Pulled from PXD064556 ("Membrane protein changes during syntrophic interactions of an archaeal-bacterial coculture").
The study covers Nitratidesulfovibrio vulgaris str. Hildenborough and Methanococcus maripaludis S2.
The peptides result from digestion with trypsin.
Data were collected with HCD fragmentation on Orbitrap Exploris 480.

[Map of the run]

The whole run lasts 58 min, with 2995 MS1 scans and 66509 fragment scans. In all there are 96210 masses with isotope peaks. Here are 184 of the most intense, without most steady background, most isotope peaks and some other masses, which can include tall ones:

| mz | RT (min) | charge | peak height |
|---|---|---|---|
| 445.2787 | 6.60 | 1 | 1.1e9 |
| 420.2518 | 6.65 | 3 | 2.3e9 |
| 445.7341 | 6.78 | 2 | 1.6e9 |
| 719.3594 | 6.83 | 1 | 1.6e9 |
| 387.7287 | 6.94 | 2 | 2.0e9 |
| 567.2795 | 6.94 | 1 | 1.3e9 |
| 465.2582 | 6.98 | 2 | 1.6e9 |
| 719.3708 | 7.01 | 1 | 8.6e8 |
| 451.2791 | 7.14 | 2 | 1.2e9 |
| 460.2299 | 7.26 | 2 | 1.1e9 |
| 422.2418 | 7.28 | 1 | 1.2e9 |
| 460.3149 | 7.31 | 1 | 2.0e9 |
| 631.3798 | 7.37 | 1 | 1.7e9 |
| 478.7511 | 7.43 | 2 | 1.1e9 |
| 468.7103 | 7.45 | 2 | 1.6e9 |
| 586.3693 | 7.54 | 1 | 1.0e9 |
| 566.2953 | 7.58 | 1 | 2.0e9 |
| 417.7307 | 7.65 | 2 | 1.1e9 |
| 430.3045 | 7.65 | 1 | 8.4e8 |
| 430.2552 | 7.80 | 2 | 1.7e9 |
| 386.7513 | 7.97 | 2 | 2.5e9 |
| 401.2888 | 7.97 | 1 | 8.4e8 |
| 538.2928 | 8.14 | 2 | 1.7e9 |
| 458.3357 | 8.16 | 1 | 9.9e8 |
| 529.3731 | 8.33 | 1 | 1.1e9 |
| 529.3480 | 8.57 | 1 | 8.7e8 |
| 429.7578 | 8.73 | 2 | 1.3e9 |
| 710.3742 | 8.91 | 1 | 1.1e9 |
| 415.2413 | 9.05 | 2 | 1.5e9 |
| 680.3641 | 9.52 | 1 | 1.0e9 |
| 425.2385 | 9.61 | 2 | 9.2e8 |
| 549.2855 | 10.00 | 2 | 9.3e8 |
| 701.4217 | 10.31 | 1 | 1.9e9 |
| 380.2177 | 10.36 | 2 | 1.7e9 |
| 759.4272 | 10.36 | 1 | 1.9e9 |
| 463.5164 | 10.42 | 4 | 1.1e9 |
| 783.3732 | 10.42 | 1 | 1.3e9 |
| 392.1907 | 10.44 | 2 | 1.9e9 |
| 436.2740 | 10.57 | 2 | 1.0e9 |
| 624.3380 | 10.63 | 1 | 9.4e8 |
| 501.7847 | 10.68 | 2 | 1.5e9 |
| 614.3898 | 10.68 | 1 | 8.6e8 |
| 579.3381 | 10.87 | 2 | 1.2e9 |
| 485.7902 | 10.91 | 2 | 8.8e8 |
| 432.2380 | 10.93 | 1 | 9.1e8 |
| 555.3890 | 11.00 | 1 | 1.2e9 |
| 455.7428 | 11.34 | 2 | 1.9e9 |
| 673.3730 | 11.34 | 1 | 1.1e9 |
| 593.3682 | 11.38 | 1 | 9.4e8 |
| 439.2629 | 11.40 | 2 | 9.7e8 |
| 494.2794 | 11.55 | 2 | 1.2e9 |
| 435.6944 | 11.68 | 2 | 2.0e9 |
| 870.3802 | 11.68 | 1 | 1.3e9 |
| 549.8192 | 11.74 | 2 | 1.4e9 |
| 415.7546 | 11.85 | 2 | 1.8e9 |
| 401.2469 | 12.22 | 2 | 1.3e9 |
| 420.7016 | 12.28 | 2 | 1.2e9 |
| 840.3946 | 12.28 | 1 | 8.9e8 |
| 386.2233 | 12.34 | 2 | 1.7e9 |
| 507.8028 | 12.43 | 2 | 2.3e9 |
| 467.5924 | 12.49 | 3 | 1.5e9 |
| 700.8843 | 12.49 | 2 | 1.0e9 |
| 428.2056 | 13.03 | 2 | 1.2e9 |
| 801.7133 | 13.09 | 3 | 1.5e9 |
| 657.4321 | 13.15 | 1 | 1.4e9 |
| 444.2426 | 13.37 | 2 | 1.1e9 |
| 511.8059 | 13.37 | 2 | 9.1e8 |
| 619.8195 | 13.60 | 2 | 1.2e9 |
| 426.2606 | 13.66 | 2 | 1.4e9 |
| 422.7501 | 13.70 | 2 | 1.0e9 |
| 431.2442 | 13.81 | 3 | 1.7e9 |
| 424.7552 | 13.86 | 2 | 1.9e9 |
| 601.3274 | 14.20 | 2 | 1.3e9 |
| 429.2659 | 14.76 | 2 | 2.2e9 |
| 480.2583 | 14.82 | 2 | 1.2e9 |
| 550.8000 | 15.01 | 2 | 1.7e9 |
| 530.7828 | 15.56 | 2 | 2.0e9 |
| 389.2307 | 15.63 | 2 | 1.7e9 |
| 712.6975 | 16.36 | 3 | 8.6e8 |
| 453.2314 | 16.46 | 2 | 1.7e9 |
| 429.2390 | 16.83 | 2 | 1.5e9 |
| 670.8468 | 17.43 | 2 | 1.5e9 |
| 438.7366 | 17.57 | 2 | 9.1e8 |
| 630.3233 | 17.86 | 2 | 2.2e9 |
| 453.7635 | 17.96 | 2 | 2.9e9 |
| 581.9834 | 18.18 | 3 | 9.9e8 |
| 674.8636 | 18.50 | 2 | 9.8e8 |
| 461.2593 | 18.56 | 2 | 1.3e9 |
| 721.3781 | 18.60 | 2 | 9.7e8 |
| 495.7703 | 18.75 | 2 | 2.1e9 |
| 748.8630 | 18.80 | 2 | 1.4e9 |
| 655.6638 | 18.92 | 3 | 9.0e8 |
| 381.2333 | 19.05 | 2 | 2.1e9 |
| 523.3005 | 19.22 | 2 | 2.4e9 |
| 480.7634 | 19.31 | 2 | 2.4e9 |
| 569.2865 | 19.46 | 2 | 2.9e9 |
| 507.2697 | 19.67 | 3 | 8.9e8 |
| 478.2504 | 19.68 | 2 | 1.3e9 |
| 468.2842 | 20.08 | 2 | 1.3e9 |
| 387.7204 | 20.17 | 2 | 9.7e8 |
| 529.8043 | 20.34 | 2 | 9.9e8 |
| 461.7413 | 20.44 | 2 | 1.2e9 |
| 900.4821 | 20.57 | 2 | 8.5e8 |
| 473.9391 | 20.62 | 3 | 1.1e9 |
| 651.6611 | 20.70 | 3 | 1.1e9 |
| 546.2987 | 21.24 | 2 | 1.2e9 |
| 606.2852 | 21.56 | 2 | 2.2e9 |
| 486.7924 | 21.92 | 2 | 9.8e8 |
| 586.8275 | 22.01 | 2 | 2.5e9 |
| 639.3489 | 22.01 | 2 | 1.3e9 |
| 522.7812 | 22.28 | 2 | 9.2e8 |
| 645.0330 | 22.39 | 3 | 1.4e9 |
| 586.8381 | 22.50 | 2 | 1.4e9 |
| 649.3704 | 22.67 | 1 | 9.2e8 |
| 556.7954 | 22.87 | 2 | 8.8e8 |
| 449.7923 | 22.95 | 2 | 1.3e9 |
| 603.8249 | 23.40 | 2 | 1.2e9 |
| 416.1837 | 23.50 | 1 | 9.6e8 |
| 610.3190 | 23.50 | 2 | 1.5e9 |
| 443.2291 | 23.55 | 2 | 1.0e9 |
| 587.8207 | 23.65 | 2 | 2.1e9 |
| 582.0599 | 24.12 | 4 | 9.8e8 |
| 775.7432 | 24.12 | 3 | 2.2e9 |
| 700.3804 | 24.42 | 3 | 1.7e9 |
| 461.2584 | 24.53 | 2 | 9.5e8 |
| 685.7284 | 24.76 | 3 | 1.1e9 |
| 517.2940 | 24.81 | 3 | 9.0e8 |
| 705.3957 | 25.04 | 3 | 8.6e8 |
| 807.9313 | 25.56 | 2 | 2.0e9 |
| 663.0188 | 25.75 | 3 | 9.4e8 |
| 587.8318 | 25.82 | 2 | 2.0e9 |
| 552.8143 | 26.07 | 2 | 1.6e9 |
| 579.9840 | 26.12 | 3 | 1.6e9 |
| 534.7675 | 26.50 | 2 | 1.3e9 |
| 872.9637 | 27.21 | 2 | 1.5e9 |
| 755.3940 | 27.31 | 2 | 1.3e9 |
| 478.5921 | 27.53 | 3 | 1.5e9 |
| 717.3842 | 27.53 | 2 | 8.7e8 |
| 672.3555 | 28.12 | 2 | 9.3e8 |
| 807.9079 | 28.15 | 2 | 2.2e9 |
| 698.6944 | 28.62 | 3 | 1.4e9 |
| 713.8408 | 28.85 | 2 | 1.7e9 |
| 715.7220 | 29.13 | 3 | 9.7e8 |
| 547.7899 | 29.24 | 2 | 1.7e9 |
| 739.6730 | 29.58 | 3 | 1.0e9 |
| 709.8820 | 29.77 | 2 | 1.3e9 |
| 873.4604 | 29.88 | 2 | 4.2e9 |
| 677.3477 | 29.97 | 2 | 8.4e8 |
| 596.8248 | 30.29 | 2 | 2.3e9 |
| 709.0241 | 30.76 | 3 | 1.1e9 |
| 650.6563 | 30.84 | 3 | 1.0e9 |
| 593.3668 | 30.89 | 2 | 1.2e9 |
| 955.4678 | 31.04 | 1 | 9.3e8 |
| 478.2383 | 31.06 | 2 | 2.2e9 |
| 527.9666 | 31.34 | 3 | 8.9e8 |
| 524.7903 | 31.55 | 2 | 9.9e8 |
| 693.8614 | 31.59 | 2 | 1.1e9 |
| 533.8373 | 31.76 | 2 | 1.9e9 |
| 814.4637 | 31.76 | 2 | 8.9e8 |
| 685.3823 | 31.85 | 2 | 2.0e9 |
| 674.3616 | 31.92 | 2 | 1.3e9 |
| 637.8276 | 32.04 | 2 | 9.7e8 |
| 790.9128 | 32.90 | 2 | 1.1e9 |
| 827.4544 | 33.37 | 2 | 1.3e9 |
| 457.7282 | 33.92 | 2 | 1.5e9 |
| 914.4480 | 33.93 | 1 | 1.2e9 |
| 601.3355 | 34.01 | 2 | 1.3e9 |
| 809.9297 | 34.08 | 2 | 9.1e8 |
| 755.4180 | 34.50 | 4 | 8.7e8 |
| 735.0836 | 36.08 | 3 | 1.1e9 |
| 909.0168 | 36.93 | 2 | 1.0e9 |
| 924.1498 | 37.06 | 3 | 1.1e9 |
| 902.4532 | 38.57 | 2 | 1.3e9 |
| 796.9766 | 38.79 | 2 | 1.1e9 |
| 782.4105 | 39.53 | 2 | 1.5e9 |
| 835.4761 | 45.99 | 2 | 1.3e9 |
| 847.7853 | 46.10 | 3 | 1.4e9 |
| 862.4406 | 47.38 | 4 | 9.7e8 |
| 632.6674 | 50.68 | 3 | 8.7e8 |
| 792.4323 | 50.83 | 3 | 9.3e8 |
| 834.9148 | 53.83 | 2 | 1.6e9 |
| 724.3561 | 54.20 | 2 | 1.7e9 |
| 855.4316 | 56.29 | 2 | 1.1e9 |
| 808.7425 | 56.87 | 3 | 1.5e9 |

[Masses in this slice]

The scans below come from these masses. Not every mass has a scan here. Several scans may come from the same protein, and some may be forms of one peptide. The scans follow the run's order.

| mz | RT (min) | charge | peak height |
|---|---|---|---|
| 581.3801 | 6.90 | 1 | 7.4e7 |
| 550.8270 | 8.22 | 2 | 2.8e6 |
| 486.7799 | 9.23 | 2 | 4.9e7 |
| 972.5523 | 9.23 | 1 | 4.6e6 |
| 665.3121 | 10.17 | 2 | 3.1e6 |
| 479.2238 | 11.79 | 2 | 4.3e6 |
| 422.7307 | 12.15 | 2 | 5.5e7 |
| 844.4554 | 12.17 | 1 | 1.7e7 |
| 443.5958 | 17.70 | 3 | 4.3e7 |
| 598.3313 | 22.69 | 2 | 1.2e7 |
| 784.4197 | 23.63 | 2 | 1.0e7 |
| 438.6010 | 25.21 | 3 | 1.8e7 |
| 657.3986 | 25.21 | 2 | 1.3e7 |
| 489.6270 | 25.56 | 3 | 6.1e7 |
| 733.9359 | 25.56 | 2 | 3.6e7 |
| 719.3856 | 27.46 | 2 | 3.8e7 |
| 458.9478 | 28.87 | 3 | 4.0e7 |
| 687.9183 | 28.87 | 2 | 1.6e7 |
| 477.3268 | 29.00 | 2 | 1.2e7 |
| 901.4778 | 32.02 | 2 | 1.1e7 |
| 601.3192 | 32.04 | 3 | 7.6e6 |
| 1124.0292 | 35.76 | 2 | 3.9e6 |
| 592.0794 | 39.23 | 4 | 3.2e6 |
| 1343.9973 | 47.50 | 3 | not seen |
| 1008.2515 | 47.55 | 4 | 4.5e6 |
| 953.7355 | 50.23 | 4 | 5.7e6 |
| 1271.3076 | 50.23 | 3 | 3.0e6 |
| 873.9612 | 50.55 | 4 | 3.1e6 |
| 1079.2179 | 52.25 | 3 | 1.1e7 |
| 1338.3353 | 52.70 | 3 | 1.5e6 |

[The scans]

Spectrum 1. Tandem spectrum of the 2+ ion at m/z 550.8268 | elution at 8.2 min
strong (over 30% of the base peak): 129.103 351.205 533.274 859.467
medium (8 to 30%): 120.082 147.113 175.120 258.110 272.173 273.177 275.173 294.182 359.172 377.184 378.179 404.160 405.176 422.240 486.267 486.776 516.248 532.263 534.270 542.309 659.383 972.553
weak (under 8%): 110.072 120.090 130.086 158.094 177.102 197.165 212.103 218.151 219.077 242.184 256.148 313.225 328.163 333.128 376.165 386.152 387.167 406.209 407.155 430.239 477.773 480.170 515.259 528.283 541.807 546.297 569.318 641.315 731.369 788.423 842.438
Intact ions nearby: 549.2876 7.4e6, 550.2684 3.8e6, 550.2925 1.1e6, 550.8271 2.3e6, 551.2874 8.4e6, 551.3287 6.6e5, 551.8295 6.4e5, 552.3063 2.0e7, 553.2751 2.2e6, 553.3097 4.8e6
First choice: KLAELENRK [firm, 99%]
Fragment assignments:
m/z 147.113: y1
m/z 546.297: y4
m/z 659.383: y5
m/z 788.423: y6
m/z 859.467: y7
m/z 430.239: y7++
m/z 972.553: y8
m/z 486.776: y8++
m/z 242.184: b2
m/z 313.225: b3
m/z 477.773: b8++
m/z 129.103: y1-H2O
m/z 130.086: y1-NH3
m/z 528.283: y4-H2O
m/z 842.438: y7-NH3
m/z 542.309: p-NH3++

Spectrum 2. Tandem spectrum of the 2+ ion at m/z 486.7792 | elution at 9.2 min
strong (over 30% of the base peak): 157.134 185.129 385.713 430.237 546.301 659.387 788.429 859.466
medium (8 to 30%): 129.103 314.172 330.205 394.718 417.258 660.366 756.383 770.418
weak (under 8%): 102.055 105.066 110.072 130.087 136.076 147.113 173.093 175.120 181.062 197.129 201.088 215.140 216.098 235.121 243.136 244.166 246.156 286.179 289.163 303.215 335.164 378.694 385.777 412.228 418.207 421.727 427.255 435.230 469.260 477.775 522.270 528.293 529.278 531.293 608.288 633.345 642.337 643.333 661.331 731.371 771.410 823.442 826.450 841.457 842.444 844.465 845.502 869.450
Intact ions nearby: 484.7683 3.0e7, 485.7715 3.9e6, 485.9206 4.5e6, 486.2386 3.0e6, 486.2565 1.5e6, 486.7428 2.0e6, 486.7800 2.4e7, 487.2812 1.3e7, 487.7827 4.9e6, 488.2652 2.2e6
Compared with scan 1, this peptide measures about 128.10 Da lighter. The peaks in common include that scan's y1, y4, y5, y6, y7 and y7++. Shifted by that mass: scan 1's b3 to 185.129 (b2 here).
First choice: LAELENRK [firm, 99%]
Fragment assignments:
m/z 147.113: y1
m/z 303.215: y2
m/z 417.258: y3
m/z 546.301: y4
m/z 659.387: y5
m/z 788.429: y6
m/z 394.718: y6++
m/z 859.466: y7
m/z 430.237: y7++
m/z 185.129: b2
m/z 314.172: b3
m/z 427.255: b4
m/z 826.450: b7
m/z 129.103: y1-H2O
m/z 130.087: y1-NH3
m/z 528.293: y4-H2O
m/z 529.278: y4-NH3
m/z 770.418: y6-H2O
m/z 771.410: y6-NH3
m/z 385.713: y6-H2O++
m/z 841.457: y7-H2O
m/z 842.444: y7-NH3
m/z 421.727: y7-NH3++
m/z 157.134: a2
m/z 286.179: a3
m/z 477.775: p-H2O++
m/z 173.093: int. AE-CO
m/z 201.088: int. AE
m/z 215.140: int. EL-CO
m/z 243.136: int. EL
m/z 102.055: immonium E

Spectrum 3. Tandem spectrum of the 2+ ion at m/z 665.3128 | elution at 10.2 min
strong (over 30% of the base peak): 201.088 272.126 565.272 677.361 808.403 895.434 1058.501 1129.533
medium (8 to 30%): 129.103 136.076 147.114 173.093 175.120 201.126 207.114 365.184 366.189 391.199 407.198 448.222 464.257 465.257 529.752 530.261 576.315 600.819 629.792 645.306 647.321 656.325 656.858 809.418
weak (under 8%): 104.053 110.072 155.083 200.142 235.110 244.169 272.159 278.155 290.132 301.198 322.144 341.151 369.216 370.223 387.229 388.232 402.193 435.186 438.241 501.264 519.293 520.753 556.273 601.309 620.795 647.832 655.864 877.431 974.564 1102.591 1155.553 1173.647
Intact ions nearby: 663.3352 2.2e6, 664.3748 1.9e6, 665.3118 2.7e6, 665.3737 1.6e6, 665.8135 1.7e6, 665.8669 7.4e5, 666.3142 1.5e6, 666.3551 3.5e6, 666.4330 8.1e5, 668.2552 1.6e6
First choice: AEAYSMTGKTDR [firm, 99%]
Fragment assignments:
m/z 175.120: y1
m/z 391.199: y3
m/z 519.293: y4
m/z 576.315: y5
m/z 677.361: y6
m/z 808.403: y7
m/z 895.434: y8
m/z 448.222: y8++
m/z 1058.501: y9
m/z 529.752: y9++
m/z 1129.533: y10
m/z 565.272: y10++
m/z 629.792: y11++
m/z 201.088: b2
m/z 272.126: b3
m/z 435.186: b4
m/z 877.431: y8-H2O
m/z 520.753: y9-H2O++
m/z 556.273: y10-H2O++
m/z 620.795: y11-H2O++
m/z 173.093: a2
m/z 407.198: a4
m/z 207.114: int. AY-CO
m/z 235.110: int. AY
m/z 322.144: int. AYS
m/z 104.053: immonium M
m/z 136.076: immonium Y

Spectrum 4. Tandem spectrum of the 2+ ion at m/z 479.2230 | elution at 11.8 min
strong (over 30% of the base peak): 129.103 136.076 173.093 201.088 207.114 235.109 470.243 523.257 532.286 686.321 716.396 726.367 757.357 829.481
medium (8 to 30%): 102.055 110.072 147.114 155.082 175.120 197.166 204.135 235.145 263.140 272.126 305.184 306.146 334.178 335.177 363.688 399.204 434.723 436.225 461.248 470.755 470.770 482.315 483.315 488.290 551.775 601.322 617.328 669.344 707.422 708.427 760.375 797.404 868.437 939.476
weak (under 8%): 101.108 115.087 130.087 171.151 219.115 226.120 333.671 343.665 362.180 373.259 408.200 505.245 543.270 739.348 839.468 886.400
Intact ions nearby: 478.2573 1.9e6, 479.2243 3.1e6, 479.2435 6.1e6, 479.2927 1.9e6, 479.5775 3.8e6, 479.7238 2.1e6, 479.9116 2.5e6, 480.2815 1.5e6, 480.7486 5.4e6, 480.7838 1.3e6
Compared with scan 3, the neutral mass is about 372.18 Da lighter. Shared peaks include scan 3's b2 and b3. Shifted by that mass: scan 3's y4 to 147.114 (y1 here), y5 to 204.135 (y2 here), y6 to 305.184 (y3 here), y7 to 436.225 (y4 here), y8 to 523.257 (y5 here).
First choice: AEAYSMTGK [firm, 99%]
Fragment assignments:
m/z 147.114: y1
m/z 204.135: y2
m/z 305.184: y3
m/z 436.225: y4
m/z 523.257: y5
m/z 686.321: y6
m/z 343.665: y6++
m/z 757.357: y7
m/z 886.400: y8
m/z 201.088: b2
m/z 272.126: b3
m/z 129.103: y1-H2O
m/z 130.087: y1-NH3
m/z 505.245: y5-H2O
m/z 739.348: y7-H2O
m/z 173.093: a2
m/z 101.108: immonium K
m/z 102.055: immonium E
m/z 136.076: immonium Y
Probable co-eluting peptide: AYVYAAAGHAGQTR (3+), giving y1 175.120, b2 235.109, b3 334.178, y4 461.248, y5 532.286, y6 669.344, y7 726.367, y8 797.404, y9 868.437, y10 939.476

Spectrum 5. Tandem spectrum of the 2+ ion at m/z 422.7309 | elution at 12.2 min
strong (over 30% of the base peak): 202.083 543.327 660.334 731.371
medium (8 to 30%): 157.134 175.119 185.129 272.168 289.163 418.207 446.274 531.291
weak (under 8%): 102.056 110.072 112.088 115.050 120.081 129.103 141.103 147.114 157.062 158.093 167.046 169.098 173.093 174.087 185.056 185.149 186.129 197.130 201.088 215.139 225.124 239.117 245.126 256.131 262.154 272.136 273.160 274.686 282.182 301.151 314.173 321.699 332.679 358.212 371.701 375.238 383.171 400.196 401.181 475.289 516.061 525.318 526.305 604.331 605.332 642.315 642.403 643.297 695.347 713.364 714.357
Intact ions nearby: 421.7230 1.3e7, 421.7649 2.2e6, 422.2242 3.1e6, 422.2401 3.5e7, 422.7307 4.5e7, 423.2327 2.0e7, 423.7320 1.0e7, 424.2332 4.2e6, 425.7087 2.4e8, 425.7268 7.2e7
Against scan 2, this peptide measures about 128.10 Da lighter. Recurring here: scan 2's b2 and b3. Shifted by that mass: scan 2's y2 to 175.119 (y1 here), y3 to 289.163 (y2 here), y4 to 418.207 (y3 here), y5 to 531.291 (y4 here), y6 to 660.334 (y5 here).
First choice: LAELENR [firm, 99%]
Fragment assignments:
m/z 175.119: y1
m/z 289.163: y2
m/z 418.207: y3
m/z 531.291: y4
m/z 660.334: y5
m/z 731.371: y6
m/z 185.129: b2
m/z 314.173: b3
m/z 158.093: y1-NH3
m/z 272.136: y2-NH3
m/z 400.196: y3-H2O
m/z 401.181: y3-NH3
m/z 713.364: y6-H2O
m/z 157.134: a2
m/z 173.093: int. AE-CO
m/z 201.088: int. AE
m/z 102.056: immonium E
m/z 112.088: immonium R-NH3

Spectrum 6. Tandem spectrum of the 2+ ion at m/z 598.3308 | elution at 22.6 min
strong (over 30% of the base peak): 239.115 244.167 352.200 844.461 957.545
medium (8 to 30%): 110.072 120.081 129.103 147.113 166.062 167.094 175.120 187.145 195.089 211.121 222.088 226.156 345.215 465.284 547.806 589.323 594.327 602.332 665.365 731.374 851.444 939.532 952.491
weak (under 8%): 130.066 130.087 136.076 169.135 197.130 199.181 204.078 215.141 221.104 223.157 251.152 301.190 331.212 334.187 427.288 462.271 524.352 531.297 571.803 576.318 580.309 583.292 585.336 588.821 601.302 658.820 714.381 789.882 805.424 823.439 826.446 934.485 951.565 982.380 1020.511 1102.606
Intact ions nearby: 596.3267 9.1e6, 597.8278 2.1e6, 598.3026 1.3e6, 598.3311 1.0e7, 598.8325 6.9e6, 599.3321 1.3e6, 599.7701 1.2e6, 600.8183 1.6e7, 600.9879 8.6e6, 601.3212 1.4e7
First choice: THLIEAWTPK [firm, 99%]
Fragment assignments:
m/z 147.113: y1
m/z 244.167: y2
m/z 345.215: y3
m/z 531.297: y4
m/z 602.332: y5
m/z 731.374: y6
m/z 844.461: y7
m/z 957.545: y8
m/z 547.806: y9++
m/z 239.115: b2
m/z 352.200: b3
m/z 465.284: b4
m/z 594.327: b5
m/z 665.365: b6
m/z 851.444: b7
m/z 952.491: b8
m/z 129.103: y1-H2O
m/z 130.087: y1-NH3
m/z 226.156: y2-H2O
m/z 826.446: y7-H2O
m/z 939.532: y8-H2O
m/z 221.104: b2-H2O
m/z 334.187: b3-H2O
m/z 576.318: b5-H2O
m/z 934.485: b8-H2O
m/z 211.121: a2
m/z 589.323: p-H2O++
m/z 223.157: int. HL-CO
m/z 251.152: int. HL
m/z 110.072: immonium H

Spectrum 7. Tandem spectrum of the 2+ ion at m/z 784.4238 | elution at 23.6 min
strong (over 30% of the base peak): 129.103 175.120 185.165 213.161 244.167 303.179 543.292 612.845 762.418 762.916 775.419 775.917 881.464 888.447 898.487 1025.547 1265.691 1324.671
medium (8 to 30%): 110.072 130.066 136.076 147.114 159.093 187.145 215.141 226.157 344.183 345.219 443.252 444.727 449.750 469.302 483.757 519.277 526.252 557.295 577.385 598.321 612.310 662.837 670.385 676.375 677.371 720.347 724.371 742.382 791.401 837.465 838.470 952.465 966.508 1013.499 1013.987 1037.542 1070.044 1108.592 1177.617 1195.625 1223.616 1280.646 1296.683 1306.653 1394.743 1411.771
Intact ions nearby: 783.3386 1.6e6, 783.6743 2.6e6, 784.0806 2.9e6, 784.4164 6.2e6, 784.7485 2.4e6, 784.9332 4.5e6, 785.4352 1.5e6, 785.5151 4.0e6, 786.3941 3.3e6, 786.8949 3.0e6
Against scan 6, this peptide measures about 372.19 Da heavier. The peaks in common include that scan's y1, y2 and y3. Shifted by that mass: scan 6's b3 to 724.371 (b6 here), b4 to 837.465 (b7 here), b5 to 966.508 (b8 here), b6 to 1037.542 (b9 here), b7 to 1223.616 (b10 here).
First choice: TDRTHLIEAWTPK [firm, 99%]
Fragment assignments:
m/z 147.114: y1
m/z 244.167: y2
m/z 345.219: y3
m/z 1195.625: y10
m/z 598.321: y10++
m/z 676.375: y11++
m/z 724.371: b6
m/z 837.465: b7
m/z 966.508: b8
m/z 483.757: b8++
m/z 1037.542: b9
m/z 519.277: b9++
m/z 1223.616: b10
m/z 612.310: b10++
m/z 1324.671: b11
m/z 662.837: b11++
m/z 129.103: y1-H2O
m/z 226.157: y2-H2O
m/z 1177.617: y10-H2O
m/z 1306.653: b11-H2O
m/z 1296.683: a11
m/z 775.419: p-H2O++
m/z 110.072: immonium H
m/z 159.093: immonium W
m/z 775.917: p-H2O++ iso1
Probable co-eluting peptide: TLEVNIPAGVRDGAR (2+), giving y1 175.120, b2 215.141, y3 303.179, b3 344.183, b4 443.252, b5 557.295, b8 838.470, y9 898.487, b12 1265.691

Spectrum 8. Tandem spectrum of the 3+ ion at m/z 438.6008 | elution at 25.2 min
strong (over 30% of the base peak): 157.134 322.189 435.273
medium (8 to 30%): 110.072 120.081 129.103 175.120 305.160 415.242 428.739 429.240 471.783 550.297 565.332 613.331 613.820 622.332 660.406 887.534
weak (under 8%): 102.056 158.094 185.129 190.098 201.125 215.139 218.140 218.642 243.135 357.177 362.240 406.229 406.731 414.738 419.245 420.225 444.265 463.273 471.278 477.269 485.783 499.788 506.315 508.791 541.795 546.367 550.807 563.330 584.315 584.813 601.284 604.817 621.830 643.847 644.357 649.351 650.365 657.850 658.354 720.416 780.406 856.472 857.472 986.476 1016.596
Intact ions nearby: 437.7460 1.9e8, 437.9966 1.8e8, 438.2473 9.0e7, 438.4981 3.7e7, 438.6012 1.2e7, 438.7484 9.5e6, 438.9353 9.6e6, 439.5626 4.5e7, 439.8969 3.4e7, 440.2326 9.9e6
First choice: AILENLNALSKK [firm, 99%]
Fragment assignments:
m/z 362.240: y3
m/z 546.367: y5
m/z 660.406: y6
m/z 887.534: y8
m/z 444.265: y8++
m/z 508.791: y9++
m/z 565.332: y10++
m/z 185.129: b2
m/z 129.103: y1-H2O
m/z 322.189: y6-NH3++
m/z 499.788: y9-H2O++
m/z 157.134: a2
m/z 357.177: int. LEN
m/z 102.056: immonium E
Probable co-eluting peptide: KKYDLAHIESGAIFR (4+), giving y1 175.120, y3 435.273, y5 563.330, y6 650.365, b7 856.472

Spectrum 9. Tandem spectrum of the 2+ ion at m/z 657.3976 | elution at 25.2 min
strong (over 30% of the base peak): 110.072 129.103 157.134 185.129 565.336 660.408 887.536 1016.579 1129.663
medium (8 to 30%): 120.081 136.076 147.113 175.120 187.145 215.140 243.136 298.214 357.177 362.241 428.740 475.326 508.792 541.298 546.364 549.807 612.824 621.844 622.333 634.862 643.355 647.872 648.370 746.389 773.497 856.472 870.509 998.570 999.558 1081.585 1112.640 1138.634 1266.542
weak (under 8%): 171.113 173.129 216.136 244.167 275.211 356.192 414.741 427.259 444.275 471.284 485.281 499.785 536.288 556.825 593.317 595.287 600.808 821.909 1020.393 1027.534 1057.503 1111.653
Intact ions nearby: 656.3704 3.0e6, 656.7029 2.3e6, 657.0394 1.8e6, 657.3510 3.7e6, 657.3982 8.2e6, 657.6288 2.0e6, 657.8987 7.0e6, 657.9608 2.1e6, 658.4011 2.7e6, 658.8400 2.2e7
The same neutral mass as scan 8, at another charge and at about the same time. Shared peaks include scan 8's b2, y3, y5, y6, y8, y8++, y9++ and y10++.
First choice: AILENLNALSKK [firm, 99%]
Fragment assignments:
m/z 147.113: y1
m/z 275.211: y2
m/z 362.241: y3
m/z 475.326: y4
m/z 546.364: y5
m/z 660.408: y6
m/z 773.497: y7
m/z 887.536: y8
m/z 444.275: y8++
m/z 1016.579: y9
m/z 508.792: y9++
m/z 1129.663: y10
m/z 565.336: y10++
m/z 185.129: b2
m/z 298.214: b3
m/z 427.259: b4
m/z 541.298: b5
m/z 129.103: y1-H2O
m/z 870.509: y8-NH3
m/z 998.570: y9-H2O
m/z 999.558: y9-NH3
m/z 499.785: y9-H2O++
m/z 1111.653: y10-H2O
m/z 1112.640: y10-NH3
m/z 556.825: y10-NH3++
m/z 157.134: a2
m/z 215.140: int. LE-CO
m/z 216.136: int. SK
m/z 243.136: int. LE
m/z 357.177: int. LEN

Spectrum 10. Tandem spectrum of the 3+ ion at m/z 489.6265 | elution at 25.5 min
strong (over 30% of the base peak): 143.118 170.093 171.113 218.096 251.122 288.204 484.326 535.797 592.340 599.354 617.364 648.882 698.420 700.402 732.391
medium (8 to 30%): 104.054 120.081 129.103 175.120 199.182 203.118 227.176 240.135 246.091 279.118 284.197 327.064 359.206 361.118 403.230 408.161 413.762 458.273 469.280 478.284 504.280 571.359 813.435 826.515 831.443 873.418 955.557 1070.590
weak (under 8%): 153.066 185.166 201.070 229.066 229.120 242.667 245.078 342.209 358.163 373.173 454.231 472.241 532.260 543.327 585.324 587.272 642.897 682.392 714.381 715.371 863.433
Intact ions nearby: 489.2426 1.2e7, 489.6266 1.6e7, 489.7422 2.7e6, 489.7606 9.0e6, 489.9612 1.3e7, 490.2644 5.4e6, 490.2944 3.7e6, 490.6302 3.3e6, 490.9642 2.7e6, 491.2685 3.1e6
First choice: AVILDEKVDPVIR [firm, 99%]
Fragment assignments:
m/z 175.120: y1
m/z 288.204: y2
m/z 484.326: y4
m/z 242.667: y4++
m/z 599.354: y5
m/z 698.420: y6
m/z 826.515: y7
m/z 413.762: y7++
m/z 955.557: y8
m/z 478.284: y8++
m/z 1070.590: y9
m/z 535.797: y9++
m/z 592.340: y10++
m/z 648.882: y11++
m/z 171.113: b2
m/z 284.197: b3
m/z 469.280: y8-H2O++
m/z 143.118: a2
m/z 199.182: int. IL-CO
m/z 227.176: int. IL
m/z 229.120: int. LD
m/z 245.078: int. DE
m/z 358.163: int. LDE
m/z 373.173: int. DEK
m/z 472.241: int. DEKV
Probable co-eluting peptide: NMDLTDLR (2+), giving b2 246.091, b3 361.118, y3 403.230, y4 504.280, y5 617.364, y6 732.391, y7 863.433

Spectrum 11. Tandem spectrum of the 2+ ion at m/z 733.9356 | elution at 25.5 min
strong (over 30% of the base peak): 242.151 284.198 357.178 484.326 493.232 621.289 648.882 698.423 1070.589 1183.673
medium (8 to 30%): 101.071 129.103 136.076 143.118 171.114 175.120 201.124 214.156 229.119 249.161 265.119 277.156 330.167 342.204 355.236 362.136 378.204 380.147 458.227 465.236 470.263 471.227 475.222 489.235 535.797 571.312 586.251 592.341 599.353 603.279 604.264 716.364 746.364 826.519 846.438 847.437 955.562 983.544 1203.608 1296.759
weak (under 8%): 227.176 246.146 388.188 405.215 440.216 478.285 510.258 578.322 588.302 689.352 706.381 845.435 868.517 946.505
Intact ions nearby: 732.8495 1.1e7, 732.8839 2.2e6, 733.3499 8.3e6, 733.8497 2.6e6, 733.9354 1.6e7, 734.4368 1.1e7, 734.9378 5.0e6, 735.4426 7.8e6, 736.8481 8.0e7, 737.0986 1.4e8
The same neutral mass as scan 10, at another charge and at about the same time. Recurring here: scan 10's y6, y7, y8, y8++, y9, y9++, y10++ and y11++.
First choice: AVILDEKVDPVIR [firm, 99%]
Fragment assignments:
m/z 175.120: y1
m/z 484.326: y4
m/z 599.353: y5
m/z 698.423: y6
m/z 826.519: y7
m/z 955.562: y8
m/z 478.285: y8++
m/z 1070.589: y9
m/z 535.797: y9++
m/z 1183.673: y10
m/z 592.341: y10++
m/z 1296.759: y11
m/z 648.882: y11++
m/z 171.114: b2
m/z 284.198: b3
m/z 868.517: b8
m/z 983.544: b9
m/z 143.118: a2
m/z 342.204: int. ILD

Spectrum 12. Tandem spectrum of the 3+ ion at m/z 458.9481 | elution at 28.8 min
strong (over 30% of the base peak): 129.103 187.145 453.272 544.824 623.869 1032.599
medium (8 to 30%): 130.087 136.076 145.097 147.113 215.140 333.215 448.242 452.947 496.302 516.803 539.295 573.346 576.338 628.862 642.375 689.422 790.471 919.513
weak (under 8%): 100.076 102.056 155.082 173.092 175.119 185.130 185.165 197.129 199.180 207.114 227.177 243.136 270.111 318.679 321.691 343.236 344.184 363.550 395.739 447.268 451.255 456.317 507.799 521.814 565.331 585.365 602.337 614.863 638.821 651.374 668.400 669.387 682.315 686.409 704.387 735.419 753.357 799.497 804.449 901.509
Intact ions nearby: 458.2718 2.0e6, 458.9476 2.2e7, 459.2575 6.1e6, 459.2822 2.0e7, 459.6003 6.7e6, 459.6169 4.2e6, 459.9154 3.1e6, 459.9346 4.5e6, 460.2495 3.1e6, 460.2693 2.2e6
First choice: KTILETLKDSVK [firm, 99%]
Fragment assignments:
m/z 147.113: y1
m/z 333.215: y3
m/z 448.242: y4
m/z 576.338: y5
m/z 689.422: y6
m/z 790.471: y7
m/z 395.739: y7++
m/z 919.513: y8
m/z 1032.599: y9
m/z 516.803: y9++
m/z 573.346: y10++
m/z 623.869: y11++
m/z 343.236: b3
m/z 456.317: b4
m/z 585.365: b5
m/z 686.409: b6
m/z 799.497: b7
m/z 521.814: b9++
m/z 565.331: b10++
m/z 614.863: b11++
m/z 129.103: y1-H2O
m/z 130.087: y1-NH3
m/z 901.509: y8-H2O
m/z 451.255: y8-H2O++
m/z 507.799: y9-H2O++
m/z 668.400: b6-H2O
m/z 669.387: b6-NH3
m/z 452.947: p-H2O+++
m/z 453.272: p-NH3+++
m/z 187.145: int. TI-CO
m/z 197.129: int. TI-H2O
m/z 199.180: int. IL-CO
m/z 215.140: int. TI
m/z 227.177: int. IL
m/z 243.136: int. LE
m/z 344.184: int. LET
m/z 102.056: immonium E

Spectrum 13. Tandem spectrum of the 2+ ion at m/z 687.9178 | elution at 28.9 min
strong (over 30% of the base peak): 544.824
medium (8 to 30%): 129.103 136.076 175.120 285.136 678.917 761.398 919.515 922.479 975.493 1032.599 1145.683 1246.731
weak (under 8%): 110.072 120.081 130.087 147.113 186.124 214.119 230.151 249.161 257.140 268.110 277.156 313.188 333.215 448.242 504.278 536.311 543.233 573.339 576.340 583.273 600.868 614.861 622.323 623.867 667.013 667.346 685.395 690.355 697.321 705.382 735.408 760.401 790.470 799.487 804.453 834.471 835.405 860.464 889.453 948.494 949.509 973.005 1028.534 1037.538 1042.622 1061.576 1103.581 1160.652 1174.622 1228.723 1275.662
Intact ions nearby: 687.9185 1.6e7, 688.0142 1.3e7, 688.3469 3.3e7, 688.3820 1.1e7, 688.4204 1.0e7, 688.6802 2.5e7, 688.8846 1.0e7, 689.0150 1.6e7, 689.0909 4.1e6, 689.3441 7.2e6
Same neutral mass as scan 12, at another charge and at about the same time. Shared peaks include scan 12's y3, y4, y5, y7, y8, y9, y10++ and y11++.
First choice: KTILETLKDSVK [firm, 99%]
Fragment assignments:
m/z 147.113: y1
m/z 333.215: y3
m/z 448.242: y4
m/z 576.340: y5
m/z 790.470: y7
m/z 919.515: y8
m/z 1032.599: y9
m/z 1145.683: y10
m/z 573.339: y10++
m/z 1246.731: y11
m/z 623.867: y11++
m/z 230.151: b2
m/z 1042.622: b9
m/z 1228.723: b11
m/z 614.861: b11++
m/z 129.103: y1-H2O
m/z 130.087: y1-NH3
m/z 678.917: p-H2O++
Probable co-eluting peptide: MFRFDKEQM[Oxidation]VIEFAGAK (3+), giving y6 622.323, b5 697.321, y7 735.408, y8 834.471

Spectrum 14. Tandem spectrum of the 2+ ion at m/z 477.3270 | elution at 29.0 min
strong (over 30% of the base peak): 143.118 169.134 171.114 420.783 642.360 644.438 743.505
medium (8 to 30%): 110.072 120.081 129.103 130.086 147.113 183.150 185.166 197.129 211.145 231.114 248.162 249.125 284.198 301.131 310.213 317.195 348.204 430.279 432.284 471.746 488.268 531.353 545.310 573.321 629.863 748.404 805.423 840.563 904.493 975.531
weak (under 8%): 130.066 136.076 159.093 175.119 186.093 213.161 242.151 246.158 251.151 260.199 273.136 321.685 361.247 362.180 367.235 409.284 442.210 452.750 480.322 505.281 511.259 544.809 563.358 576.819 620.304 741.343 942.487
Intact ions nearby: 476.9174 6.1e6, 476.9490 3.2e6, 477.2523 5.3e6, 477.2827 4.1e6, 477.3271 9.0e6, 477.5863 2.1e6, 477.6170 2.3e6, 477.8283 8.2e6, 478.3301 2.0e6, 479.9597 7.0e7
First choice: IPVIVATLK [firm, 98%]
Fragment assignments:
m/z 147.113: y1
m/z 260.199: y2
m/z 361.247: y3
m/z 432.284: y4
m/z 531.353: y5
m/z 644.438: y6
m/z 743.505: y7
m/z 840.563: y8
m/z 420.783: y8++
m/z 211.145: b2
m/z 310.213: b3
m/z 129.103: y1-H2O
m/z 130.086: y1-NH3
m/z 183.150: a2
m/z 409.284: int. PVIV
m/z 480.322: int. PVIVA
Probable co-eluting peptide: AVLGLAGVKDAWTK (3+), giving b2 171.114, y2 248.162, b3 284.198, y4 505.281, y5 620.304, y6 748.404, y8 904.493, y9 975.531

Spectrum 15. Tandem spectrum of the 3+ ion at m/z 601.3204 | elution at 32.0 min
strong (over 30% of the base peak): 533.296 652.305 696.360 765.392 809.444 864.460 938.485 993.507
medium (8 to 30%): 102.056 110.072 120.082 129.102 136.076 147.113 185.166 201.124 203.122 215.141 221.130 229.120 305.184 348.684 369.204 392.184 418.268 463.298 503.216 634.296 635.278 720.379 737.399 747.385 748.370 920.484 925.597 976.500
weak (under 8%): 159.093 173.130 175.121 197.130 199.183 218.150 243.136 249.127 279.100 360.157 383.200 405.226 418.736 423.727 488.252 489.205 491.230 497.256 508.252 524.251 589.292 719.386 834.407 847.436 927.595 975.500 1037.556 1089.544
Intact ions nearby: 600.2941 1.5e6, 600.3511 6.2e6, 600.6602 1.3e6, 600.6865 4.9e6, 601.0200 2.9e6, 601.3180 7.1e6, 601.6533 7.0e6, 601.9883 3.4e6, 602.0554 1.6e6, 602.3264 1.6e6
First choice: QLHESGLVELYDLSAK [firm, 99%]
Fragment assignments:
m/z 147.113: y1
m/z 218.150: y2
m/z 305.184: y3
m/z 418.268: y4
m/z 533.296: y5
m/z 696.360: y6
m/z 348.684: y6++
m/z 809.444: y7
m/z 405.226: y7++
m/z 938.485: y8
m/z 1037.556: y9
m/z 508.252: b4
m/z 652.305: b6
m/z 765.392: b7
m/z 383.200: b7++
m/z 864.460: b8
m/z 993.507: b9
m/z 497.256: b9++
m/z 129.102: y1-H2O
m/z 201.124: y2-NH3
m/z 920.484: y8-H2O
m/z 491.230: b4-NH3
m/z 634.296: b6-H2O
m/z 635.278: b6-NH3
m/z 747.385: b7-H2O
m/z 748.370: b7-NH3
m/z 847.436: b8-NH3
m/z 423.727: b8-H2O++
m/z 975.500: b9-H2O
m/z 488.252: b9-H2O++
m/z 737.399: a7
m/z 215.141: int. EL-CO
m/z 229.120: int. VE
m/z 243.136: int. EL
m/z 279.100: int. YD
m/z 392.184: int. LYD
m/z 102.056: immonium E
m/z 110.072: immonium H
m/z 136.076: immonium Y

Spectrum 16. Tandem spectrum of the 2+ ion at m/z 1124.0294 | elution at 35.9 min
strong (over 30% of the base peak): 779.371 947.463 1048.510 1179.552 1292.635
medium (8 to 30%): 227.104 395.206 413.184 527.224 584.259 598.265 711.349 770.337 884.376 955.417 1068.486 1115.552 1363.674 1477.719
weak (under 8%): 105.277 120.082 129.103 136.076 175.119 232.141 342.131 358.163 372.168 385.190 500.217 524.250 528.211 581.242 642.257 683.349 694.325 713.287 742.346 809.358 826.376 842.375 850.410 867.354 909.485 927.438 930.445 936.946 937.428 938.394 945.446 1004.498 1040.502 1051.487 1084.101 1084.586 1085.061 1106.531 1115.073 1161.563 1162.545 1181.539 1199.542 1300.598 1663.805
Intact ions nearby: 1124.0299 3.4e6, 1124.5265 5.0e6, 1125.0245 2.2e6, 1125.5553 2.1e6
First choice: LEDPEWNALMTPAPSAEYGR [firm, 99%]
Fragment assignments:
m/z 175.119: y1
m/z 232.141: y2
m/z 395.206: y3
m/z 524.250: y4
m/z 779.371: y7
m/z 850.410: y8
m/z 947.463: y9
m/z 1048.510: y10
m/z 1179.552: y11
m/z 1292.635: y12
m/z 1363.674: y13
m/z 1477.719: y14
m/z 1663.805: y15
m/z 945.446: y17++
m/z 358.163: b3
m/z 584.259: b5
m/z 770.337: b6
m/z 884.376: b7
m/z 955.417: b8
m/z 1199.542: b10
m/z 1300.598: b11
m/z 930.445: y9-NH3
m/z 936.946: y17-NH3++
m/z 867.354: b7-NH3
m/z 938.394: b8-NH3
m/z 1051.487: b9-NH3
m/z 1181.539: b10-H2O
m/z 742.346: a6
m/z 227.104: int. PE
m/z 342.131: int. EDP
m/z 372.168: int. WNA
m/z 413.184: int. PEW
m/z 527.224: int. PEWN
m/z 528.211: int. DPEW
m/z 598.265: int. PEWNA
m/z 711.349: int. PEWNAL
m/z 136.076: immonium Y

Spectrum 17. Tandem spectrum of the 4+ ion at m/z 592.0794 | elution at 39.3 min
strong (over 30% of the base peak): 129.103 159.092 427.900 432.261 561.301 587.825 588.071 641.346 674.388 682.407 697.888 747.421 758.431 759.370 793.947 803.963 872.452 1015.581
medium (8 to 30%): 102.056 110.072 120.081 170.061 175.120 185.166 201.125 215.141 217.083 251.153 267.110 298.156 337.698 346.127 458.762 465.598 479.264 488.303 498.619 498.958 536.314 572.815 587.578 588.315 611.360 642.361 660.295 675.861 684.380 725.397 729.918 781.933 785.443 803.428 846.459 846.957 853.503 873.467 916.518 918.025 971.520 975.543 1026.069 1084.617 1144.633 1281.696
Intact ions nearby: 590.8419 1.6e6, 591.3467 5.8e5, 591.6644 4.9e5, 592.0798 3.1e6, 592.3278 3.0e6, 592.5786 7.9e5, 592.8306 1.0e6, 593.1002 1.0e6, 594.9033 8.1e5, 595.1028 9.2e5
First choice: KWTDEVLVLHEVLEIEKER [firm, 99%]
Fragment assignments:
m/z 175.120: y1
m/z 432.261: y3
m/z 561.301: y4
m/z 674.388: y5
m/z 337.698: y5++
m/z 803.428: y6
m/z 916.518: y7
m/z 458.762: y7++
m/z 1015.581: y8
m/z 1144.633: y9
m/z 572.815: y9++
m/z 1281.696: y10
m/z 641.346: y10++
m/z 427.900: y10+++
m/z 697.888: y11++
m/z 465.598: y11+++
m/z 747.421: y12++
m/z 498.619: y12+++
m/z 803.963: y13++
m/z 536.314: y13+++
m/z 853.503: y14++
m/z 918.025: y15++
m/z 975.543: y16++
m/z 1026.069: y17++
m/z 684.380: y17+++
m/z 660.295: b5
m/z 759.370: b6
m/z 872.452: b7
m/z 971.520: b8
m/z 1084.617: b9
m/z 675.861: b11++
m/z 725.397: b12++
m/z 781.933: b13++
m/z 846.459: b14++
m/z 298.156: b2-NH3
m/z 587.578: p-H2O++++
m/z 587.825: p-NH3++++
m/z 217.083: int. TD
m/z 251.153: int. LH
m/z 267.110: int. HE
m/z 346.127: int. TDE
m/z 479.264: int. VLHE
m/z 102.056: immonium E
m/z 110.072: immonium H
m/z 159.092: immonium W
m/z 498.958: y12+++ iso1
m/z 588.071: p-NH3++++ iso1
m/z 846.957: b14++ iso1

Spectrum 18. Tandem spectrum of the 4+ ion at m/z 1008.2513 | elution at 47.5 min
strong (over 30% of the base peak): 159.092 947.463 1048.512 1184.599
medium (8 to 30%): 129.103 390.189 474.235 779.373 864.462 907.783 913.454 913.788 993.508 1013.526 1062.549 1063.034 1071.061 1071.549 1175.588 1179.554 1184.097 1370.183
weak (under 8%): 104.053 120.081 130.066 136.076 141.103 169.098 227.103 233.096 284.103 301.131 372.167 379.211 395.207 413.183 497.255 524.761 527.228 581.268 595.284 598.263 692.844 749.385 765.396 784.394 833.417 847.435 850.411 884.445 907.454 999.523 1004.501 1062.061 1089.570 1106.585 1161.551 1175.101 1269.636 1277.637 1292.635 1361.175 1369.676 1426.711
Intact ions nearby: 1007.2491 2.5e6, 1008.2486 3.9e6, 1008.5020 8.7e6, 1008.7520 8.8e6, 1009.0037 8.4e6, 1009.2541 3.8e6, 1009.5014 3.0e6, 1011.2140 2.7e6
Compared with scan 16, the neutral mass is about 1782.93 Da heavier. The peaks in common include scan 16's y3, y7, y8, y9, y10, y11 and y12.
First choice: QLHESGLVELYDLSAKLEDPEWNALMTPAPSAEYGR [firm, 99%]
Fragment assignments:
m/z 395.207: y3
m/z 779.373: y7
m/z 390.189: y7++
m/z 850.411: y8
m/z 947.463: y9
m/z 474.235: y9++
m/z 1048.512: y10
m/z 524.761: y10++
m/z 1179.554: y11
m/z 1292.635: y12
m/z 379.211: b3
m/z 595.284: b5
m/z 765.396: b7
m/z 864.462: b8
m/z 993.508: b9
m/z 497.255: b9++
m/z 1106.585: b10
m/z 692.844: b12++
m/z 749.385: b13++
m/z 1013.526: b18++
m/z 1071.061: b19++
m/z 1184.097: b21++
m/z 1369.676: b24++
m/z 913.454: b24+++
m/z 1161.551: y11-H2O
m/z 581.268: y11-H2O++
m/z 847.435: b8-NH3
m/z 1089.570: b10-NH3
m/z 784.394: b14-NH3++
m/z 1175.101: b21-H2O++
m/z 1175.588: b21-NH3++
m/z 1361.175: b24-NH3++
m/z 141.103: int. PA-CO
m/z 169.098: int. PA
m/z 227.103: int. PE
m/z 233.096: int. MT
m/z 301.131: int. WN
m/z 372.167: int. WNA
m/z 413.183: int. PEW
m/z 527.228: int. PEWN
m/z 598.263: int. PEWNA
m/z 104.053: immonium M
m/z 136.076: immonium Y
m/z 159.092: immonium W
m/z 913.788: b24+++ iso1
m/z 1184.599: b21++ iso1
m/z 1370.183: b24++ iso1

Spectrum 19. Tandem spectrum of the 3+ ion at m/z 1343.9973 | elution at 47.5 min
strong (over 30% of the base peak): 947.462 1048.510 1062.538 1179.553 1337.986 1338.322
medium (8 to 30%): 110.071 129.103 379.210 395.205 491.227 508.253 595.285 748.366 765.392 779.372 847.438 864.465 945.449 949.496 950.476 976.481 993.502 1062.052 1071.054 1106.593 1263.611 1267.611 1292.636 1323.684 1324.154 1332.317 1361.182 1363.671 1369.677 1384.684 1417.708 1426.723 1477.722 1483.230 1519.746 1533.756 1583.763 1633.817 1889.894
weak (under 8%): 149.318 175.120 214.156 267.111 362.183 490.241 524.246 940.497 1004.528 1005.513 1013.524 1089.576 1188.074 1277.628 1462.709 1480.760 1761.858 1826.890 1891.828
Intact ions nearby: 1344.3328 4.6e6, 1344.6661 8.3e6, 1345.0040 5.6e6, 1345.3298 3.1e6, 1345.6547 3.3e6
Same neutral mass as scan 18, in a different charge state and at about the same time. Recurring here: scan 18's b19++, b24++, y3, y7, y9, y10, y11 and y12.
First choice: QLHESGLVELYDLSAKLEDPEWNALMTPAPSAEYGR [firm, 99%]
Fragment assignments:
m/z 175.120: y1
m/z 395.205: y3
m/z 524.246: y4
m/z 779.372: y7
m/z 947.462: y9
m/z 1048.510: y10
m/z 1179.553: y11
m/z 1292.636: y12
m/z 1363.671: y13
m/z 1477.722: y14
m/z 1889.894: y17
m/z 945.449: y17++
m/z 1188.074: y21++
m/z 1462.709: y26++
m/z 1583.763: y28++
m/z 1761.858: y32++
m/z 1263.611: y34+++
m/z 379.210: b3
m/z 508.253: b4
m/z 595.285: b5
m/z 765.392: b7
m/z 864.465: b8
m/z 993.502: b9
m/z 1106.593: b10
m/z 1384.684: b12
m/z 1013.524: b18++
m/z 1071.054: b19++
m/z 1369.677: b24++
m/z 362.183: b3-NH3
m/z 490.241: b4-H2O
m/z 491.227: b4-NH3
m/z 748.366: b7-NH3
m/z 847.438: b8-NH3
m/z 976.481: b9-NH3
m/z 940.497: b17-NH3++
m/z 1004.528: b18-H2O++
m/z 1062.538: b19-NH3++
m/z 1417.708: b25-NH3++
m/z 1483.230: b26-NH3++
m/z 1533.756: b27-NH3++
m/z 214.156: a2
m/z 1337.986: p-H2O+++
m/z 1338.322: p-NH3+++
m/z 267.111: int. HE
m/z 110.071: immonium H

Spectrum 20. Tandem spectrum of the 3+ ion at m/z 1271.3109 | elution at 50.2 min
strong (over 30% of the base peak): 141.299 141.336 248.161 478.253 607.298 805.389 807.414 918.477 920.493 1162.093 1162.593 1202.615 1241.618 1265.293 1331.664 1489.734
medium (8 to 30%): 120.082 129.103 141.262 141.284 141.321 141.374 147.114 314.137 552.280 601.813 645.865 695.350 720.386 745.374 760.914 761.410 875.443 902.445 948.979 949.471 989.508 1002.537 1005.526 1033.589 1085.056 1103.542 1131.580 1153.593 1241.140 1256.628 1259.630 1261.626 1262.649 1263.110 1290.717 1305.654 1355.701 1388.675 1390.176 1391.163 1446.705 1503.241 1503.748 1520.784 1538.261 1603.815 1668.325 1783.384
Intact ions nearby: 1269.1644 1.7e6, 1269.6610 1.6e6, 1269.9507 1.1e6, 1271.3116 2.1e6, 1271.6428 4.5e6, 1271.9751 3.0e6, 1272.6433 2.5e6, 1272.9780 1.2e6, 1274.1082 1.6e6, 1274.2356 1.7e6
First choice: SGFERLDIANVEGTPSEIFNDTEKELLSIETETK [firm, 99%]
Fragment assignments:
m/z 147.114: y1
m/z 248.161: y2
m/z 478.253: y4
m/z 607.298: y5
m/z 720.386: y6
m/z 807.414: y7
m/z 920.493: y8
m/z 1033.589: y9
m/z 1290.717: y11
m/z 645.865: y11++
m/z 1520.784: y13
m/z 760.914: y13++
m/z 875.443: y15++
m/z 948.979: y16++
m/z 1005.526: y17++
m/z 1162.093: y20++
m/z 1241.140: y22++
m/z 1305.654: y23++
m/z 805.389: b7
m/z 918.477: b8
m/z 989.508: b9
m/z 1103.542: b10
m/z 552.280: b10++
m/z 1202.615: b11
m/z 601.813: b11++
m/z 1331.664: b12
m/z 1388.675: b13
m/z 1489.734: b14
m/z 745.374: b14++
m/z 1390.176: b25++
m/z 1446.705: b26++
m/z 1503.241: b27++
m/z 129.103: y1-H2O
m/z 949.471: b18-H2O++
m/z 1538.261: b28-NH3++
m/z 1265.293: p-H2O+++
m/z 314.137: int. PSE
m/z 120.082: immonium F
m/z 761.410: y13++ iso1
m/z 1162.593: y20++ iso1
m/z 1503.748: b27++ iso1

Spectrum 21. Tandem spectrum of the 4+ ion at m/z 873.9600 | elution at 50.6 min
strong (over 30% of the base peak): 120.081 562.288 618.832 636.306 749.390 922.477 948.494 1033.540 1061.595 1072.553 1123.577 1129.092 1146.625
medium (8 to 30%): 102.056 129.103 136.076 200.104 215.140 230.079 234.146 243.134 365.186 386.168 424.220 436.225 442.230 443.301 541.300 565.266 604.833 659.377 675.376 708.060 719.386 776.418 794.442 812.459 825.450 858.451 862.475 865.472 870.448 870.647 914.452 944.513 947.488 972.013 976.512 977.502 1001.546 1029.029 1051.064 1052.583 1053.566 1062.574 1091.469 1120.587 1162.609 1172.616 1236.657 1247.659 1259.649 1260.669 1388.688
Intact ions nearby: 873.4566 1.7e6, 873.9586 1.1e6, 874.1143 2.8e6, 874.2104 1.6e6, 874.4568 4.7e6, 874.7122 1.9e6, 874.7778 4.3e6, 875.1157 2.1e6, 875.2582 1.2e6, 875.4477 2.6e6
First choice: KKLSFSSSEEIISNVENVLESVEGEVSEPAKK [good, 90%]
Fragment assignments:
m/z 443.301: y4
m/z 659.377: y6
m/z 944.513: y9
m/z 1172.616: y11
m/z 1259.649: y12
m/z 1388.688: y13
m/z 922.477: y17++
m/z 972.013: y18++
m/z 1029.029: y19++
m/z 1072.553: y20++
m/z 1129.092: y21++
m/z 129.103: b2++
m/z 865.472: b8
m/z 1123.577: b10
m/z 562.288: b10++
m/z 1236.657: b11
m/z 618.832: b11++
m/z 675.376: b12++
m/z 825.450: b15++
m/z 870.448: y8-NH3
m/z 1120.587: y21-NH3++
m/z 976.512: b9-H2O
m/z 977.502: b9-NH3
m/z 102.056: immonium E
m/z 120.081: immonium F
Probable co-eluting peptide: EIAQVGTISANSDSTIGNIIAEAMSK (3+), giving y2 234.146, b2 243.134, y3 365.186, y4 436.225, b4 442.230, b5 541.300, y5 565.266, y6 636.306, y7 749.390, b8 812.459, y8 862.475, y10 1033.540, y11 1146.625

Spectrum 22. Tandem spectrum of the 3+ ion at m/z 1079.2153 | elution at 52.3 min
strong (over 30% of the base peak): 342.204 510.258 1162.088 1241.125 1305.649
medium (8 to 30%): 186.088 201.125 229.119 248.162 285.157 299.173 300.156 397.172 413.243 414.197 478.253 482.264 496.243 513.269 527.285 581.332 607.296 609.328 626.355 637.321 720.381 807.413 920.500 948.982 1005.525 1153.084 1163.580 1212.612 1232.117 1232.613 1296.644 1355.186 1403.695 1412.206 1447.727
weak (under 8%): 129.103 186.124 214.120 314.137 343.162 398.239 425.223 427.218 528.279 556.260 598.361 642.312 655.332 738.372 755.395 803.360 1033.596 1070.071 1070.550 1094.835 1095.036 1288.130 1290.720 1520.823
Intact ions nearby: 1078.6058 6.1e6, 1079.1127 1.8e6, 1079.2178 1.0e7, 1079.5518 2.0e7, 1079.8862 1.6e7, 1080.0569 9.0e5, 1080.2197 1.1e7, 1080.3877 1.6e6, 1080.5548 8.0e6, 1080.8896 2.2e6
Compared with scan 20, the neutral mass is about 576.29 Da lighter. Shared peaks include scan 20's y7, y8, y11, y16++, y17++, y20++, y22++ and y23++. Moved by the same mass: scan 20's b12 to 755.395 (b7 here).
First choice: LDIANVEGTPSEIFNDTEKELLSIETETK [firm, 99%]
Fragment assignments:
m/z 248.162: y2
m/z 478.253: y4
m/z 607.296: y5
m/z 720.381: y6
m/z 807.413: y7
m/z 920.500: y8
m/z 1290.720: y11
m/z 1520.823: y13
m/z 948.982: y16++
m/z 1005.525: y17++
m/z 1162.088: y20++
m/z 1212.612: y21++
m/z 1241.125: y22++
m/z 1305.649: y23++
m/z 1355.186: y24++
m/z 1412.206: y25++
m/z 1447.727: y26++
m/z 229.119: b2
m/z 342.204: b3
m/z 413.243: b4
m/z 527.285: b5
m/z 626.355: b6
m/z 755.395: b7
m/z 129.103: y1-H2O
m/z 1153.084: y20-H2O++
m/z 1232.117: y22-H2O++
m/z 1232.613: y22-NH3++
m/z 1296.644: y23-H2O++
m/z 1403.695: y25-NH3++
m/z 510.258: b5-NH3
m/z 609.328: b6-NH3
m/z 738.372: b7-NH3
m/z 201.125: a2
m/z 598.361: a6
m/z 186.088: int. AN
m/z 186.124: int. NV-CO
m/z 214.120: int. NV
m/z 285.157: int. ANV
m/z 299.173: int. IAN
m/z 300.156: int. DIA
m/z 314.137: int. PSE
m/z 343.162: int. NVE
m/z 398.239: int. IANV
m/z 427.218: int. PSEI

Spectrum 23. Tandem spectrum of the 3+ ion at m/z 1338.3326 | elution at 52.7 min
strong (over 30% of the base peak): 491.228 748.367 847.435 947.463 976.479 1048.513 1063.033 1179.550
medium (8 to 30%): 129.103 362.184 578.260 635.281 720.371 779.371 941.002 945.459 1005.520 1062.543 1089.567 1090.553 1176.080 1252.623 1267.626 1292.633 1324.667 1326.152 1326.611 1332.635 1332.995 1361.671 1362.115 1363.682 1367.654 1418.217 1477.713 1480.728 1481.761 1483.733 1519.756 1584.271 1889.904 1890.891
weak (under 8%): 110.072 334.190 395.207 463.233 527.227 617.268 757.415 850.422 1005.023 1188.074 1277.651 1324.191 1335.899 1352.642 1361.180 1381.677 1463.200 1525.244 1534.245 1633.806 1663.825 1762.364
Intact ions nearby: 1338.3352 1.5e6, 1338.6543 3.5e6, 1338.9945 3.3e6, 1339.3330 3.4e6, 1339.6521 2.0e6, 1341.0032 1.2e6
Against scan 19, this peptide measures about 16.99 Da lighter. Shared peaks include scan 19's y10, y11, y12, y13, y14, y17, y17++ and y21++. Moved by the same mass, divided by the ion's charge: that scan's b18++ to 1005.023, b19++ to 1062.543, b24++ to 1361.180.
First choice: [Gln->pyro-Glu]-QLHESGLVELYDLSAKLEDPEWNALMTPAPSAEYGR [good, 90%]
Fragment assignments:
m/z 395.207: y3
m/z 779.371: y7
m/z 850.422: y8
m/z 947.463: y9
m/z 1048.513: y10
m/z 1179.550: y11
m/z 1292.633: y12
m/z 1363.682: y13
m/z 1477.713: y14
m/z 1663.825: y15
m/z 1889.904: y17
m/z 945.459: y17++
m/z 1188.074: y21++
m/z 362.184: b3
m/z 491.228: b4
m/z 578.260: b5
m/z 635.281: b6
m/z 748.367: b7
m/z 847.435: b8
m/z 976.479: b9
m/z 1089.567: b10
m/z 1252.623: b11
m/z 1367.654: b12
m/z 1480.728: b13
m/z 1005.023: b18++
m/z 1062.543: b19++
m/z 1361.180: b24++
m/z 617.268: b6-H2O
m/z 1352.642: b24-NH3++
m/z 1525.244: b27-NH3++
m/z 334.190: a3
m/z 463.233: a4
m/z 720.371: a7
m/z 1332.635: p-NH3+++
m/z 527.227: int. PEWN
m/z 110.072: immonium H
m/z 1005.520: b18++ iso1
m/z 1361.671: b24++ iso1
m/z 1890.891: y17 iso1

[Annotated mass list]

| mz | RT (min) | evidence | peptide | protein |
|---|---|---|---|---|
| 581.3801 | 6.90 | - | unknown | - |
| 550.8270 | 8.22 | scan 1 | KLAELENRK | atpI |
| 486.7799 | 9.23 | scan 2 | LAELENRK | atpI |
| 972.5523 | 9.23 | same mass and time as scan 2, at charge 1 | LAELENRK | atpI |
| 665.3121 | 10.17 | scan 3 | AEAYSMTGKTDR | atpI |
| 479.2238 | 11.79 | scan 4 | AEAYSMTGK | atpI |
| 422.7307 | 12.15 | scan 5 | LAELENR | atpI |
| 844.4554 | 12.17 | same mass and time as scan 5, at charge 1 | LAELENR | atpI |
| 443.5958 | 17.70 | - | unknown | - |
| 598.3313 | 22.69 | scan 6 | THLIEAWTPK | atpI |
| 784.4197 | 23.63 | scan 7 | TDRTHLIEAWTPK | atpI |
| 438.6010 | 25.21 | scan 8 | AILENLNALSKK | atpI |
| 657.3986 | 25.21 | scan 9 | AILENLNALSKK | atpI |
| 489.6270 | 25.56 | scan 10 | AVILDEKVDPVIR | atpI |
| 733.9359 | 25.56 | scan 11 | AVILDEKVDPVIR | atpI |
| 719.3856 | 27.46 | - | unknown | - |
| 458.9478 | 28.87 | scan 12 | KTILETLKDSVK | atpI |
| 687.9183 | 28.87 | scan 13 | KTILETLKDSVK | atpI |
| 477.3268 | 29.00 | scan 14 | IPVIVATLK | atpI |
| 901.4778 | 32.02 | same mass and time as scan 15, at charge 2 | QLHESGLVELYDLSAK | atpI |
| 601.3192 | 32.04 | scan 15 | QLHESGLVELYDLSAK | atpI |
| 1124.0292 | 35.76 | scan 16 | LEDPEWNALMTPAPSAEYGR | atpI |
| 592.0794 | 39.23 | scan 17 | KWTDEVLVLHEVLEIEKER | atpI |
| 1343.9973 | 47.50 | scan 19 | QLHESGLVELYDLSAKLEDPEWNALMTPAPSAEYGR | atpI |
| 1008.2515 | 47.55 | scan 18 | QLHESGLVELYDLSAKLEDPEWNALMTPAPSAEYGR | atpI |
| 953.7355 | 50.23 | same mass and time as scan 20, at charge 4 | SGFERLDIANVEGTPSEIFNDTEKELLSIETETK | atpI |
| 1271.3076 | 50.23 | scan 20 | SGFERLDIANVEGTPSEIFNDTEKELLSIETETK | atpI |
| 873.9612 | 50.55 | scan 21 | KKLSFSSSEEIISNVENVLESVEGEVSEPAKK | atpI |
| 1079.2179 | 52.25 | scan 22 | LDIANVEGTPSEIFNDTEKELLSIETETK | atpI |
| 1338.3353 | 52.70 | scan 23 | [Gln->pyro-Glu]-QLHESGLVELYDLSAKLEDPEWNALMTPAPSAEYGR | atpI |

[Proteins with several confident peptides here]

- Scans 1, 2, 3, 4, 5, 6, 7, 8, 9, 10, 11, 12, 13, 14, 15, 16, 17, 18, 19, 20, 21, 22 and 23: 18 peptides of A-type ATP synthase subunit I (atpI, Q6LYF2, Methanococcus maripaludis). These scans cover residues 11-59, 98-148, 210-218 and 231-316 of its 686 residues.